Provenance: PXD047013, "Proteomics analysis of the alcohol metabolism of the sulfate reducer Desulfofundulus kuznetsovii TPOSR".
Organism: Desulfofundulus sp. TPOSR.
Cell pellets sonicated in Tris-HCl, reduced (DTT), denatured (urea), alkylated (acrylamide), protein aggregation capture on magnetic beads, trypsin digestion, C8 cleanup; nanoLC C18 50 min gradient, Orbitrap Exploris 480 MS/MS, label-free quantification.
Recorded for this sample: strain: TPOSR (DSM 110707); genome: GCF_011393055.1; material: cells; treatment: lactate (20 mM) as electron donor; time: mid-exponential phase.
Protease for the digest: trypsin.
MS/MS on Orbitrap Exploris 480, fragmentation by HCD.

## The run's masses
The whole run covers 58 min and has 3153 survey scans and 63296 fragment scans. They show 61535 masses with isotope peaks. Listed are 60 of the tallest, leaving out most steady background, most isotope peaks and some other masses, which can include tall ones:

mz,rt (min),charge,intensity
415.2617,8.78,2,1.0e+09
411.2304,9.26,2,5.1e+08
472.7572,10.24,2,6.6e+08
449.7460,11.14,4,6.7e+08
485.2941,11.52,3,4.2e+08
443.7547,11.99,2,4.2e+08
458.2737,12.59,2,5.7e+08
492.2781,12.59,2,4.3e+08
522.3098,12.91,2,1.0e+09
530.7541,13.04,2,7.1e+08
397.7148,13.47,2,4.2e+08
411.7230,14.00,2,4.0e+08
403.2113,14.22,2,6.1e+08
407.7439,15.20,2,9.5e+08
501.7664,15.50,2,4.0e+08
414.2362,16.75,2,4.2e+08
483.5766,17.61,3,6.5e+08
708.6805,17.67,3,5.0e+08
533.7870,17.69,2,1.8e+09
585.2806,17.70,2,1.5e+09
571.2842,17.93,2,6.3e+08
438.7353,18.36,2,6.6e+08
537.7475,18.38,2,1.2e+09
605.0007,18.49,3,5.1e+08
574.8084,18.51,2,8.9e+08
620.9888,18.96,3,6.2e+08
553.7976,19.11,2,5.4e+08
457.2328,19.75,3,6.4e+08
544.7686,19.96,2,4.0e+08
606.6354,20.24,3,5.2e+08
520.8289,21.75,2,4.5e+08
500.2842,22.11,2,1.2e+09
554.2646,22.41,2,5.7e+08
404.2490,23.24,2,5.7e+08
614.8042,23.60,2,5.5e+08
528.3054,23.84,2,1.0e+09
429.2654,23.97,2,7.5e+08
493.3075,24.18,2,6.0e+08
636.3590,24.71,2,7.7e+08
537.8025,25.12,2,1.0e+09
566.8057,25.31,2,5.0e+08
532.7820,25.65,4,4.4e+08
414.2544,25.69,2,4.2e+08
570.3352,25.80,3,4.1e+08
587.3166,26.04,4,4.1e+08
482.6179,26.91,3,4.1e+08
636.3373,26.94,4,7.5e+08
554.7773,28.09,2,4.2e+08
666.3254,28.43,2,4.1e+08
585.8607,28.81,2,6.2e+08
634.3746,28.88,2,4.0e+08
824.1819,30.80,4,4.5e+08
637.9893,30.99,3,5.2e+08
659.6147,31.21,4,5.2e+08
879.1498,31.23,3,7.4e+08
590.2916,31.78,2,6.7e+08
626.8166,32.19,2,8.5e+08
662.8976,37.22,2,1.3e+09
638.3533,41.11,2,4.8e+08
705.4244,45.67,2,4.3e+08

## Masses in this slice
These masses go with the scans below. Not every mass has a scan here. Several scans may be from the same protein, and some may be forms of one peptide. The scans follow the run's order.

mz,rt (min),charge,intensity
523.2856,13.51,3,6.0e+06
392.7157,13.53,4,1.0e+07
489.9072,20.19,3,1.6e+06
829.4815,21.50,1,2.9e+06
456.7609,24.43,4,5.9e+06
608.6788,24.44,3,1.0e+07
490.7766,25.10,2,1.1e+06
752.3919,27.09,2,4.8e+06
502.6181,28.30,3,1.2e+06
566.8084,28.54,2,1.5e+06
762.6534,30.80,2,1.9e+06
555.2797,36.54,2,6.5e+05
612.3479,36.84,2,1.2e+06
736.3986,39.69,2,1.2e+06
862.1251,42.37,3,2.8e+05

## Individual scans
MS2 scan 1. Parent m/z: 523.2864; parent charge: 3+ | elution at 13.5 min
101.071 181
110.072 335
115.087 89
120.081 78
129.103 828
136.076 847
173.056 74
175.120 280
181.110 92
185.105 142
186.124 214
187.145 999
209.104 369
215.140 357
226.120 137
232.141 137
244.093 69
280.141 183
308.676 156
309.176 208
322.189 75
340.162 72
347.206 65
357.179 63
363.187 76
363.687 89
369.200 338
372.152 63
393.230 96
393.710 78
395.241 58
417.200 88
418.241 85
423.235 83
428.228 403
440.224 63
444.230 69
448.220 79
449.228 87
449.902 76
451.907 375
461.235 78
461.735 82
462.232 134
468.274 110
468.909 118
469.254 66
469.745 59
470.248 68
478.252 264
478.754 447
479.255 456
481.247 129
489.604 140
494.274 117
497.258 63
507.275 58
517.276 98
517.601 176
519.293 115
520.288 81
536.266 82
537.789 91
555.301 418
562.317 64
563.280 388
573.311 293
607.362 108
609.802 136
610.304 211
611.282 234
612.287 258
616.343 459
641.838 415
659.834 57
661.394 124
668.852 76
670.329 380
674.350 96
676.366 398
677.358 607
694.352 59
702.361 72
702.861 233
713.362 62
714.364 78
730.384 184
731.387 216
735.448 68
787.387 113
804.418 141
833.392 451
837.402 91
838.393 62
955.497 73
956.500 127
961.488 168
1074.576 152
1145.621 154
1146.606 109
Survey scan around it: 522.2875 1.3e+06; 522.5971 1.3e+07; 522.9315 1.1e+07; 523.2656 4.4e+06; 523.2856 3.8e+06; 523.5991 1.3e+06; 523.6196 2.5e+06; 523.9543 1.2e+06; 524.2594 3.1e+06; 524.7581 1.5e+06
Ion assignments: {"110.072": "imm. H", "136.076": "imm. Y", "175.120": "y1", "181.110": "internal-AH-28", "185.105": "y3(2+)", "187.145": "a2", "209.104": "internal-AH", "215.140": "b2", "232.141": "y2", "280.141": "internal-AHA", "322.189": "internal-LAH", "369.200": "y3", "395.241": "a4", "417.200": "y7(2+)", "423.235": "b4", "428.228": "y11(3+)", "451.907": "y12(3+)", "468.274": "y4", "481.247": "y8(2+)", "489.604": "y13(3+)", "494.274": "b5", "507.275": "b9(2+)", "517.276": "precursor-18(3+)", "537.789": "y9(2+)", "555.301": "y5", "573.311": "y10(2+)", "607.362": "b6", "641.838": "y11(2+)", "668.852": "b12(2+)", "670.329": "y6", "677.358": "y12(2+)", "735.448": "b7", "833.392": "y7", "961.488": "y8", "1074.576": "y9", "1145.621": "y10"}
ID: TLAHALKYDSVHGR
Assignment confidence: 0.99
Protein: Glyceraldehyde-3-phosphate dehydrogenase (SAMN02745219_00590, A0A1M6C463, Desulfofundulus thermosubterraneus)
Likely interfering peptide: FGKYDPQNPTKDR/3 at m/z 522.60, with y3 418.241, y4 519.293, b5 611.282, y5 616.343, y6 730.384, y8 955.497

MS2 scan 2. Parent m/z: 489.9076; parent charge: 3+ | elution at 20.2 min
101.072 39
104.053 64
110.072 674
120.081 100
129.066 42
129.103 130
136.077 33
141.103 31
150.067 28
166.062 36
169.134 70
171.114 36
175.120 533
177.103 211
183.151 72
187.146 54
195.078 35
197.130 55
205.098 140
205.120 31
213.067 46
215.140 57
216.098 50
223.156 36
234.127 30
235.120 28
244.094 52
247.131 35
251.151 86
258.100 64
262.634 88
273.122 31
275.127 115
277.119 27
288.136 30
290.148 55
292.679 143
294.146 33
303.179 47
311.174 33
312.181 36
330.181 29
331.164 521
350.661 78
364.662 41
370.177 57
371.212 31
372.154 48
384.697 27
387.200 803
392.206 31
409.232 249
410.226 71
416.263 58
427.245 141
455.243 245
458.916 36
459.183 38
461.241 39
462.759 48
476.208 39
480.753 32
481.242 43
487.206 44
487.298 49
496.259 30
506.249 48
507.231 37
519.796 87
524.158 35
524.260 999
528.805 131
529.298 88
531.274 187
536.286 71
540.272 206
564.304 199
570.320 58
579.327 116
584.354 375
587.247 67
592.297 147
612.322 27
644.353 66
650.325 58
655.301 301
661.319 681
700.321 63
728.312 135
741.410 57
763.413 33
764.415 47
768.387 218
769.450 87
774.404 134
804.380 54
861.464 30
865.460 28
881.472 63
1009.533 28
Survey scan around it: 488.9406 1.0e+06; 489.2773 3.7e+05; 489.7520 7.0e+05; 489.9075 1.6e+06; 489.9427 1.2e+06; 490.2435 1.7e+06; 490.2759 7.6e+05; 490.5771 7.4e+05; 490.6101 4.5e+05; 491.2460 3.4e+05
Ion assignments: {"101.072": "imm. Q", "104.053": "imm. M", "110.072": "imm. H", "175.120": "y1", "205.120": "y3(2+)", "216.098": "b2", "312.181": "y2", "372.154": "internal-DQQ", "384.697": "y6(2+)", "392.206": "y3-17", "409.232": "y3", "459.183": "b4", "496.259": "y8-18(2+)", "540.272": "y4", "587.247": "b5", "655.301": "y5", "700.321": "b6", "768.387": "y6", "881.472": "y7", "1009.533": "y8"}
ID: TNDQQILDMPHR
Assignment confidence: 0.99
Protein: Glyceraldehyde-3-phosphate dehydrogenase (SAMN02745219_00590, A0A1M6C463, Desulfofundulus thermosubterraneus)

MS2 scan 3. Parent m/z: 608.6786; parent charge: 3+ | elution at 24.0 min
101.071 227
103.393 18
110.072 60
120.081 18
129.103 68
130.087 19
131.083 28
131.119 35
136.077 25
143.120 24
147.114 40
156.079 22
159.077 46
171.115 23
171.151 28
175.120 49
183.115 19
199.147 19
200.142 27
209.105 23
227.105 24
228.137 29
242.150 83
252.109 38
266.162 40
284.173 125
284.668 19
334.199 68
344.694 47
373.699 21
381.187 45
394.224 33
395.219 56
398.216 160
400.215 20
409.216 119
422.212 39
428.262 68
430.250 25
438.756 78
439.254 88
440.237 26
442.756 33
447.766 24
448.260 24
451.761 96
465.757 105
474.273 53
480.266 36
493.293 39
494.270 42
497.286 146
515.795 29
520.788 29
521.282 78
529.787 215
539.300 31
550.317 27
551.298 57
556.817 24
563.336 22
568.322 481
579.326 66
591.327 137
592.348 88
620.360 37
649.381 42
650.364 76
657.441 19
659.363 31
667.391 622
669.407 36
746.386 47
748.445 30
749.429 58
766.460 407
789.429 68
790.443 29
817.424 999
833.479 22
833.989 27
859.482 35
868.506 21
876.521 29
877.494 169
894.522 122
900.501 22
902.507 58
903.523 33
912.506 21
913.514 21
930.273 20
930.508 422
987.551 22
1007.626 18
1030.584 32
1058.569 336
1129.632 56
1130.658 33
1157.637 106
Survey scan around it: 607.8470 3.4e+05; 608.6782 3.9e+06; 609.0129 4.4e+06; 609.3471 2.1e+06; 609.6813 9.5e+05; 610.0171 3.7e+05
Ion assignments: {"101.071": "imm. Q", "110.072": "imm. H", "129.103": "y1-18", "130.087": "y1-17", "131.083": "a2", "136.077": "imm. Y", "143.120": "internal-VA-28", "147.114": "y1", "159.077": "b2", "171.115": "internal-VA", "171.151": "internal-VV-28", "199.147": "internal-VV", "200.142": "internal-QV-28", "227.105": "internal-PE", "228.137": "internal-QV", "242.150": "internal-IQ", "252.109": "internal-NH", "266.162": "y2-18", "284.173": "y2", "284.668": "y5(2+)", "334.199": "y6(2+)", "344.694": "b6(2+)", "381.187": "y3-17", "398.216": "y3", "409.216": "b7(2+)", "428.262": "b4", "439.254": "y8-17(2+)", "447.766": "y8(2+)", "465.757": "b8(2+)", "497.286": "y4", "529.787": "b9(2+)", "551.298": "y5-17", "563.336": "a5", "568.322": "y5", "579.326": "b10(2+)", "591.327": "b5", "650.364": "y6-17", "667.391": "y6", "749.429": "y7-17", "766.460": "y7", "789.429": "a7", "817.424": "b7", "833.479": "y14(2+)", "877.494": "y8-17", "894.522": "y8", "902.507": "a8", "912.506": "b8-18", "913.514": "b8-18 M+1", "930.508": "b8", "1058.569": "b9", "1157.637": "b10"}
ID: ASLRYPEIQVVAVNHK
Assignment confidence: 0.99
Protein: Glyceraldehyde-3-phosphate dehydrogenase (SAMN02745219_00590, A0A1M6C463, Desulfofundulus thermosubterraneus)

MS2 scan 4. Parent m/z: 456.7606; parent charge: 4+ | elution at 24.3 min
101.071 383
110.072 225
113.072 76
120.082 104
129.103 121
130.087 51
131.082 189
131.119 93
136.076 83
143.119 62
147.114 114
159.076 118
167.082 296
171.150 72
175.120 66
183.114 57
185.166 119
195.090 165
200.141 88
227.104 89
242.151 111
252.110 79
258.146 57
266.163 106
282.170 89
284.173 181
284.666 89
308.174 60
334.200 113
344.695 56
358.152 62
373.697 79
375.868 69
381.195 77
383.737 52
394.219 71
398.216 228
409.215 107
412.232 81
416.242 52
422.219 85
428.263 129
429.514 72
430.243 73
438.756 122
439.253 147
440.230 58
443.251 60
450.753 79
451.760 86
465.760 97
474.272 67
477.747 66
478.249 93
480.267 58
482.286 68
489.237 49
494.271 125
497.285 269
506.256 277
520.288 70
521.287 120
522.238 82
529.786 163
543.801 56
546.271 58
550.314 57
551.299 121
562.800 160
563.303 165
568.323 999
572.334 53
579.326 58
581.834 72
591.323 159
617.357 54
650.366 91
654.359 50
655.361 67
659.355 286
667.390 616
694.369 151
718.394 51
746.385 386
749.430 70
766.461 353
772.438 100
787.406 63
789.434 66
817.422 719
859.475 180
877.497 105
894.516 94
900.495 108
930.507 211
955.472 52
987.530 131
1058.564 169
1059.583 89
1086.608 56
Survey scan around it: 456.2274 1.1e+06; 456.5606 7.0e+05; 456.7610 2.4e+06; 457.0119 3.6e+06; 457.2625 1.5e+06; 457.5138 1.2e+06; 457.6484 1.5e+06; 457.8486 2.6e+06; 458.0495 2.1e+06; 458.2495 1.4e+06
The same neutral mass as scan 3, in a different charge state and at about the same time. The peaks in common include that scan's y3, y4, y5, y5(2+), y6, y6(2+), y7 and y8.
Ion assignments: {"101.071": "imm. Q", "110.072": "imm. H", "129.103": "y1-18", "130.087": "y1-17", "131.082": "a2", "136.076": "imm. Y", "147.114": "y1", "159.076": "b2", "227.104": "internal-PE", "242.151": "internal-IQ", "252.110": "internal-NH", "266.163": "y2-18", "284.173": "y2", "284.666": "y5(2+)", "334.200": "y6(2+)", "344.695": "b6(2+)", "381.195": "y3-17", "383.737": "y7(2+)", "398.216": "y3", "409.215": "b7(2+)", "422.219": "internal-AVNH", "428.263": "b4", "439.253": "y8-17(2+)", "465.760": "b8(2+)", "497.285": "y4", "520.288": "internal-SLRY", "529.786": "b9(2+)", "546.271": "internal-RYPE", "551.299": "y5-17", "568.323": "y5", "579.326": "b10(2+)", "591.323": "b5", "617.357": "y11(2+)", "650.366": "y6-17", "655.361": "b12-18(2+)", "667.390": "y6", "749.430": "y7-17", "766.461": "y7", "789.434": "a7", "817.422": "b7", "877.497": "y8-17", "894.516": "y8", "930.507": "b8", "1058.564": "b9"}
ID: ASLRYPEIQVVAVNHK
Assignment confidence: 0.99
Protein: Glyceraldehyde-3-phosphate dehydrogenase (SAMN02745219_00590, A0A1M6C463, Desulfofundulus thermosubterraneus)

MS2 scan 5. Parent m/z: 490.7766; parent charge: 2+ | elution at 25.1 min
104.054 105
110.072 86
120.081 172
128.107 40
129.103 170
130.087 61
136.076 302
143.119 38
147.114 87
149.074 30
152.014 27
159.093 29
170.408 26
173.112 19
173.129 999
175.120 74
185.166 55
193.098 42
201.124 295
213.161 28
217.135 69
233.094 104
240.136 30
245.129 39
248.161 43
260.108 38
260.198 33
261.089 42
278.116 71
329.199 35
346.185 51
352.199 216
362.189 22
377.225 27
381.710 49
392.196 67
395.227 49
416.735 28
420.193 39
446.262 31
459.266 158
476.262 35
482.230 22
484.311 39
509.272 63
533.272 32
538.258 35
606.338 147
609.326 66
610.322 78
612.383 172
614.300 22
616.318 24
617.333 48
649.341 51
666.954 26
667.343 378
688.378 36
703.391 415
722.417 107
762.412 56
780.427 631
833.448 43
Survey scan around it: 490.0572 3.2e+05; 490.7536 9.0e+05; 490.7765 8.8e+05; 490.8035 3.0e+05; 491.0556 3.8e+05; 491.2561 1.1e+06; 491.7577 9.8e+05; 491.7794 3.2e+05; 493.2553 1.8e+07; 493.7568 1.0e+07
Ion assignments: {"120.081": "imm. F", "129.103": "y1-18", "130.087": "y1-17", "147.114": "y1", "173.129": "a2", "201.124": "b2", "248.161": "y2", "381.710": "y7-18(2+)", "395.227": "y3", "420.193": "internal-GTNF", "509.272": "y4", "610.322": "y5", "667.343": "y6", "762.412": "y7-18", "780.427": "y7"}
ID: SILGTNFTK
Assignment confidence: 0.99
Protein: DUF4007 domain-containing protein (SAMN02745219_03190, A0A1M6LML5, Desulfofundulus thermosubterraneus)
Likely interfering peptide: YNPFLNGR/2 at m/z 490.75, with y1 175.120, b2 278.116, y3 346.185, y4 459.266, y5 606.338, y6 703.391

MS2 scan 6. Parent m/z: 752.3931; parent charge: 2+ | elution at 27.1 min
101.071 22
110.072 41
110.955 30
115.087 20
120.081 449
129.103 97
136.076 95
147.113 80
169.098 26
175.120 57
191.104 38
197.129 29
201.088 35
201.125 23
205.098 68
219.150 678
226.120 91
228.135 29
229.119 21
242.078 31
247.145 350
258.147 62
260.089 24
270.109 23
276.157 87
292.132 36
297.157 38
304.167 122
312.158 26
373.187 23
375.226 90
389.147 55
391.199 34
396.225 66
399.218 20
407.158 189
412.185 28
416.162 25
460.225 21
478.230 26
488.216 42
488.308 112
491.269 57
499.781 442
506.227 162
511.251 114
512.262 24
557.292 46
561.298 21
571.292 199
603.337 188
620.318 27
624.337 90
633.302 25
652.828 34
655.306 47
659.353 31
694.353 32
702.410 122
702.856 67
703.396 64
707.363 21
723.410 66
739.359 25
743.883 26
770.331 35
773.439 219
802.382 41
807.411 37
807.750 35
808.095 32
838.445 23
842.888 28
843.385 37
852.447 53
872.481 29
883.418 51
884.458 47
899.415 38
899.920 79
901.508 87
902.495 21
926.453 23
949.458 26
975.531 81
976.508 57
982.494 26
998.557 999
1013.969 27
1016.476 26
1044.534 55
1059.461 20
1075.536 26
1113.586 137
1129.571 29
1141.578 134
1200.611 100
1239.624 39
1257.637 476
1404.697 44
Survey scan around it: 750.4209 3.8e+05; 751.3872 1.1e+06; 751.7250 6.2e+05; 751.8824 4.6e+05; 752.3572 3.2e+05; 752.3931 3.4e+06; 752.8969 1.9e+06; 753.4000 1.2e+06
Ion assignments: {"101.071": "imm. Q", "120.081": "imm. F", "129.103": "y1-18", "147.113": "y1", "201.125": "internal-DI-28", "205.098": "internal-FG", "219.150": "a2", "226.120": "internal-PQ", "229.119": "internal-DI", "242.078": "internal-GSD-18", "247.145": "b2", "258.147": "y2-18", "260.089": "internal-GSD", "276.157": "y2", "292.132": "internal-FGS", "297.157": "internal-PQA", "304.167": "b3", "373.187": "b4-18", "375.226": "y3", "391.199": "b4", "396.225": "internal-PQAV", "407.158": "internal-FGSD", "412.185": "internal-DPQA", "478.230": "a5", "488.216": "b5-18", "488.308": "y4", "491.269": "y9-17(2+)", "499.781": "y9(2+)", "506.227": "b5", "511.251": "internal-PQAVD", "557.292": "y10(2+)", "603.337": "y5", "620.318": "y12-18(2+)", "624.337": "internal-PQAVDI", "694.353": "y13-17(2+)", "702.410": "y6", "702.856": "y13(2+)", "743.883": "precursor-17(2+)", "773.439": "y7", "802.382": "b8", "901.508": "y8", "998.557": "y9", "1016.476": "b10", "1113.586": "y10", "1129.571": "b11", "1200.611": "y11", "1239.624": "y12-18", "1257.637": "y12", "1404.697": "y13"}
ID: VFGSDPQAVDIVEK
Assignment confidence: 0.99
Protein: SLH domain-containing protein (GFC01_09525, A0A6N7IR02, Desulfofundulus thermobenzoicus)

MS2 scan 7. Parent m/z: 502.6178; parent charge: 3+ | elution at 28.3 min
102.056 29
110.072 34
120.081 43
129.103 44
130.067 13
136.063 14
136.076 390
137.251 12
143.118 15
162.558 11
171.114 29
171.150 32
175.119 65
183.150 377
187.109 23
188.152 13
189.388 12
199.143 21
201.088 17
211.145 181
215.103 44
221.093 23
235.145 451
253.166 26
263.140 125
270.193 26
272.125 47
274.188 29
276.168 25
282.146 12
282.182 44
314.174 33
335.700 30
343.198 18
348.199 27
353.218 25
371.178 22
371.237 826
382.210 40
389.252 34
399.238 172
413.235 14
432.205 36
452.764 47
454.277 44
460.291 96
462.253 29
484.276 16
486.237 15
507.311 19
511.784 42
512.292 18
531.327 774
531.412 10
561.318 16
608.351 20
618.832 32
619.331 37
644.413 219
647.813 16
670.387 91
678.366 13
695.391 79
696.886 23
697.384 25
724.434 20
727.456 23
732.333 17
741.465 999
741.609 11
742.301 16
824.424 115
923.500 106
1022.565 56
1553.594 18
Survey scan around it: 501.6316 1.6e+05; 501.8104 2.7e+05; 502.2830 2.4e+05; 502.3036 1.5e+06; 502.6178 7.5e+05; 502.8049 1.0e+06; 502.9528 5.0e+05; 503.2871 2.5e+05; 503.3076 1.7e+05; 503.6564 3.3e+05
Ion assignments: {"102.056": "imm. E", "120.081": "imm. F", "129.103": "y1-18", "143.118": "a2", "171.114": "b2", "348.199": "y6(2+)", "462.253": "y8(2+)", "484.276": "b5", "507.311": "y4", "511.784": "y9(2+)", "561.318": "y10(2+)", "608.351": "y5", "618.832": "y11(2+)", "619.331": "y11(2+) M+1", "678.366": "y6-17", "695.391": "y6", "696.886": "y13(2+)", "697.384": "y13(2+) M+1", "824.424": "y7", "923.500": "y8", "1022.565": "y9"}
ID: LGVDVVVESTGRFK
Assignment confidence: 0.90
Protein: Glyceraldehyde-3-phosphate dehydrogenase (SAMN02745219_00590, A0A1M6C463, Desulfofundulus thermosubterraneus)
Likely interfering peptide: VYPIAALTR/2 at m/z 502.30, with y1 175.119, b2 263.140, y2 276.168, y3 389.252, y4 460.291, y5 531.327, y6 644.413, y7 741.465

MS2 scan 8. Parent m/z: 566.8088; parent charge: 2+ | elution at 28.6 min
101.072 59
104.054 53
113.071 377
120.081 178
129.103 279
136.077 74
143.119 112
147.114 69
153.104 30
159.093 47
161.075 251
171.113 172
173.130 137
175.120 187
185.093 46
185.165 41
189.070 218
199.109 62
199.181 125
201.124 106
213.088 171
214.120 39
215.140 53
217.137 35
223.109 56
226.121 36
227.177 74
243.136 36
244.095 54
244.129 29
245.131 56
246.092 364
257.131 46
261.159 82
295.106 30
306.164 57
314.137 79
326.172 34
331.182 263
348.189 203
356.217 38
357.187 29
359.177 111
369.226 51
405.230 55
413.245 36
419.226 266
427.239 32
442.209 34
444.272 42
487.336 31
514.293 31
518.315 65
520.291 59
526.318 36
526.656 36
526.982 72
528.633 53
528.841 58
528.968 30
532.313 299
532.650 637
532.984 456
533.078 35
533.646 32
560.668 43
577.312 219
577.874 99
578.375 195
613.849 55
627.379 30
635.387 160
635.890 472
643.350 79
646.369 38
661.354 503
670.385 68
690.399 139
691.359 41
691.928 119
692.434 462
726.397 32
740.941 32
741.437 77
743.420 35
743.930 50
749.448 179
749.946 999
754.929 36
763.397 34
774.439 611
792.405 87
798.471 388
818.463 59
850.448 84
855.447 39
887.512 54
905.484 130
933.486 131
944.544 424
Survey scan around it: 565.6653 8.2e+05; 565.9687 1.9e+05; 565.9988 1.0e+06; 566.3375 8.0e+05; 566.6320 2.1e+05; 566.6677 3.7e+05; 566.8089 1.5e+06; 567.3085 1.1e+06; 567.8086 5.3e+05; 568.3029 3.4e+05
Ion assignments: {"104.054": "imm. M", "129.103": "y1-18", "147.114": "y1", "161.075": "a2", "189.070": "b2", "244.129": "y2-17", "246.092": "b3", "261.159": "y2", "331.182": "y6(2+)", "348.189": "y3", "356.217": "internal-LIE", "359.177": "b4", "413.245": "internal-GLIE", "419.226": "y4", "444.272": "y8(2+)", "532.313": "y5", "643.350": "y6-18", "661.354": "y6", "774.439": "y7", "944.544": "y9"}
ID: GMGLIEIASNK
Assignment confidence: 0.99
Protein: DUF4007 domain-containing protein (SAMN02745219_03190, A0A1M6LML5, Desulfofundulus thermosubterraneus)

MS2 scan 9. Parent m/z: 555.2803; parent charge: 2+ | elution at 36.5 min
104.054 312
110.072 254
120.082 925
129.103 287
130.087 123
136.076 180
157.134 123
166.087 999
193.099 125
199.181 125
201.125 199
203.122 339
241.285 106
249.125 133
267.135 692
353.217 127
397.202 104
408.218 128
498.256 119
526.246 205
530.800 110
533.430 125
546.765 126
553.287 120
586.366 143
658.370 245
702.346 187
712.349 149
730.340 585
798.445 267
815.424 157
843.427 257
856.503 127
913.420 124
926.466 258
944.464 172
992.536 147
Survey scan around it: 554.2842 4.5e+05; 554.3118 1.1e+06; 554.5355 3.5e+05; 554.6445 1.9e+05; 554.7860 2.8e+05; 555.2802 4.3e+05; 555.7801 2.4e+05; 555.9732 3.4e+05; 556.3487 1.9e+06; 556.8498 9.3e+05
Ion assignments: {"104.054": "imm. M", "110.072": "imm. H", "120.082": "imm. F", "166.087": "y1", "203.122": "a2", "249.125": "y2-18", "267.135": "y2", "498.256": "a5", "526.246": "b5", "546.765": "precursor-17(2+)", "702.346": "a7", "730.340": "b7", "815.424": "a8", "843.427": "b8", "926.466": "b9-18", "944.464": "b9"}
ID: MVGHTGFLTF
Assignment confidence: 0.65
Protein: tRNA (adenine(58)-N(1))-methyltransferase TrmI (SAMN02745219_00090, A0A1M6ABS0, Desulfofundulus thermosubterraneus), if the peptide is right

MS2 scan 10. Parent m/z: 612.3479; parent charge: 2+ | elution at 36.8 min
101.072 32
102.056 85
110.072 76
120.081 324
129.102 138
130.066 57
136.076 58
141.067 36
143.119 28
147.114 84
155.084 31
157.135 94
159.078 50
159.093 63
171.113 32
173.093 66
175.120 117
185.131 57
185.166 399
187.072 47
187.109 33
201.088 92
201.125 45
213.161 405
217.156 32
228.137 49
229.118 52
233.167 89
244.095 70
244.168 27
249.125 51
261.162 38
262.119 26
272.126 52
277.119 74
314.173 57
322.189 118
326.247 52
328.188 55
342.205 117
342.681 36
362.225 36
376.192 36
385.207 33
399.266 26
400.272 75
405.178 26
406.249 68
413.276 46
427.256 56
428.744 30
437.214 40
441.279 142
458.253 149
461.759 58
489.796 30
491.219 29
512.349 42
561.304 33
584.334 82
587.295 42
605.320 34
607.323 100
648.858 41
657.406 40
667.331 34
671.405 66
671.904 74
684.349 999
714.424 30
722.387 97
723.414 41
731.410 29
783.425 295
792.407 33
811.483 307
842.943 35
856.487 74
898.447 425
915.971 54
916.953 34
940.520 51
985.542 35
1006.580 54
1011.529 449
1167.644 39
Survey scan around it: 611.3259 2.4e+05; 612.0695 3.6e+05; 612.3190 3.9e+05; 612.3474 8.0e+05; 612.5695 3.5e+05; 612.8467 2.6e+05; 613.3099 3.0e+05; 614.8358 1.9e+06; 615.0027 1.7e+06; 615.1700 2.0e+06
Ion assignments: {"102.056": "imm. E", "159.093": "imm. W", "175.120": "y1", "185.166": "a2", "201.125": "internal-LD-28", "213.161": "b2", "229.118": "internal-LD", "326.247": "b3", "328.188": "internal-LDV", "342.205": "internal-LLD", "342.681": "y5(2+)", "413.276": "a4", "441.279": "b4", "458.253": "y3", "587.295": "y4", "667.331": "y5-17", "684.349": "y5", "783.425": "y6", "898.447": "y7", "1011.529": "y8"}
ID: VLLDVPEPWR
Assignment confidence: 0.99
Protein: tRNA (adenine(58)-N(1))-methyltransferase TrmI (SAMN02745219_00090, A0A1M6ABS0, Desulfofundulus thermosubterraneus)
Likely interfering peptide: AEAINFDQIFEGAVEPGKEPKR/4 at m/z 612.07, with b2 201.088, b3 272.126, y3 400.272, y5 657.406, y7 811.483

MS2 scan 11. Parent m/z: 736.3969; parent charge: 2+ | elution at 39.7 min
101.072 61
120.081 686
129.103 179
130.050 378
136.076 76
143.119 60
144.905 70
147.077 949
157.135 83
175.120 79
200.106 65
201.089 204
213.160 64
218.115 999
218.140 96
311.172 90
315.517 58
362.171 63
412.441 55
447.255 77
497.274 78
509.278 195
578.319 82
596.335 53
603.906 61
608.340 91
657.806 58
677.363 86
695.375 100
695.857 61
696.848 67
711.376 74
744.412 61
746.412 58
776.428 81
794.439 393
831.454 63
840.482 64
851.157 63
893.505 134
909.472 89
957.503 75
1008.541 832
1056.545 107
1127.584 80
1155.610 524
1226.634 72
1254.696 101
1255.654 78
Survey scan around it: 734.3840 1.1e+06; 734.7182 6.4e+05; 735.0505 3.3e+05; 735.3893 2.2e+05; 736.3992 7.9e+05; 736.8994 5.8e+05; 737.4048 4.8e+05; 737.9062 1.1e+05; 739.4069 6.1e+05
Ion assignments: {"101.072": "imm. Q", "120.081": "imm. F", "130.050": "y1-17", "147.077": "y1", "200.106": "y2-18", "201.089": "y2-17", "218.115": "y2", "311.172": "internal-PNV", "362.171": "internal-VDF", "497.274": "internal-PNVSV", "509.278": "b5", "608.340": "b6", "677.363": "b7-18", "695.375": "b7", "776.428": "b8-18", "794.439": "b8", "893.505": "b9", "1008.541": "b10", "1155.610": "b11", "1254.696": "b12"}
ID: VPTPNVSVVDFVAQ
Assignment confidence: 0.99
Protein: Glyceraldehyde-3-phosphate dehydrogenase (SAMN02745219_00590, A0A1M6C463, Desulfofundulus thermosubterraneus)

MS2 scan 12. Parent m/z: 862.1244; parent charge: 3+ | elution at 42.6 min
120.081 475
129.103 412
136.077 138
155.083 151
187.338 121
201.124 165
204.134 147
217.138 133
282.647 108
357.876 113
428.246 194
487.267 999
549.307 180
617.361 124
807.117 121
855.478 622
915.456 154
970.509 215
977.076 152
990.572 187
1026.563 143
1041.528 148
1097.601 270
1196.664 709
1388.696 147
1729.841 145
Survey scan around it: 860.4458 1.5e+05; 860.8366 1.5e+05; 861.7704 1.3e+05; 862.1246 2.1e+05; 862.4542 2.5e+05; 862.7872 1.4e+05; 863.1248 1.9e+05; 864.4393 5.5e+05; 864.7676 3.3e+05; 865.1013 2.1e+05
Ion assignments: {"120.081": "imm. F", "129.103": "y1-18", "201.124": "b2", "204.134": "y2", "428.246": "y8(2+)", "487.267": "y4", "549.307": "b10(2+)", "855.478": "y8", "970.509": "y9", "1026.563": "b9", "1041.528": "y10", "1097.601": "b10", "1196.664": "b11", "1388.696": "y13"}
ID: SLVVNDREIAVFAEADPASIPWGK
Assignment confidence: 0.90
Protein: Glyceraldehyde-3-phosphate dehydrogenase (SAMN02745219_00590, A0A1M6C463, Desulfofundulus thermosubterraneus)

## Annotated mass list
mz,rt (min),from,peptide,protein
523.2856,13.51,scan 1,TLAHALKYDSVHGR,Glyceraldehyde-3-phosphate dehydrogenase (A0A1M6C463)
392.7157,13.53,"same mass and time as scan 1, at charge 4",TLAHALKYDSVHGR,Glyceraldehyde-3-phosphate dehydrogenase (A0A1M6C463)
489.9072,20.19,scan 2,TNDQQILDMPHR,Glyceraldehyde-3-phosphate dehydrogenase (A0A1M6C463)
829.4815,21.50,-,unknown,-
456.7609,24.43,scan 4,ASLRYPEIQVVAVNHK,Glyceraldehyde-3-phosphate dehydrogenase (A0A1M6C463)
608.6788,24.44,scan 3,ASLRYPEIQVVAVNHK,Glyceraldehyde-3-phosphate dehydrogenase (A0A1M6C463)
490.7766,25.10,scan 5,SILGTNFTK,DUF4007 domain-containing protein (A0A1M6LML5)
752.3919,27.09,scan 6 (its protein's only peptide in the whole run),VFGSDPQAVDIVEK,SLH domain-containing protein (A0A6N7IR02) (rests on one peptide)
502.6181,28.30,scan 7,LGVDVVVESTGRFK,Glyceraldehyde-3-phosphate dehydrogenase (A0A1M6C463)
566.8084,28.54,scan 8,GMGLIEIASNK,DUF4007 domain-containing protein (A0A1M6LML5)
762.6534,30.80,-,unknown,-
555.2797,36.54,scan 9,MVGHTGFLTF (uncertain),"tRNA (adenine(58)-N(1))-methyltransferase TrmI (A0A1M6ABS0), if the peptide is right"
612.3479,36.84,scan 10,VLLDVPEPWR,tRNA (adenine(58)-N(1))-methyltransferase TrmI (A0A1M6ABS0)
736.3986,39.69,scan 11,VPTPNVSVVDFVAQ,Glyceraldehyde-3-phosphate dehydrogenase (A0A1M6C463)
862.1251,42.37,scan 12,SLVVNDREIAVFAEADPASIPWGK,Glyceraldehyde-3-phosphate dehydrogenase (A0A1M6C463)

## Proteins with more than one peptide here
- Scans 1, 2, 3, 4, 7, 11 and 12: 6 peptides of Glyceraldehyde-3-phosphate dehydrogenase (SAMN02745219_00590, A0A1M6C463, Desulfofundulus thermosubterraneus). These scans cover residues 20-35, 48-61, 72-109, 190-201 and 242-255 of its 343 residues.
- Scans 5 and 8: 2 peptides of DUF4007 domain-containing protein (SAMN02745219_03190, A0A1M6LML5, Desulfofundulus thermosubterraneus). These scans cover residues 59-69 and 124-132 of its 273 residues.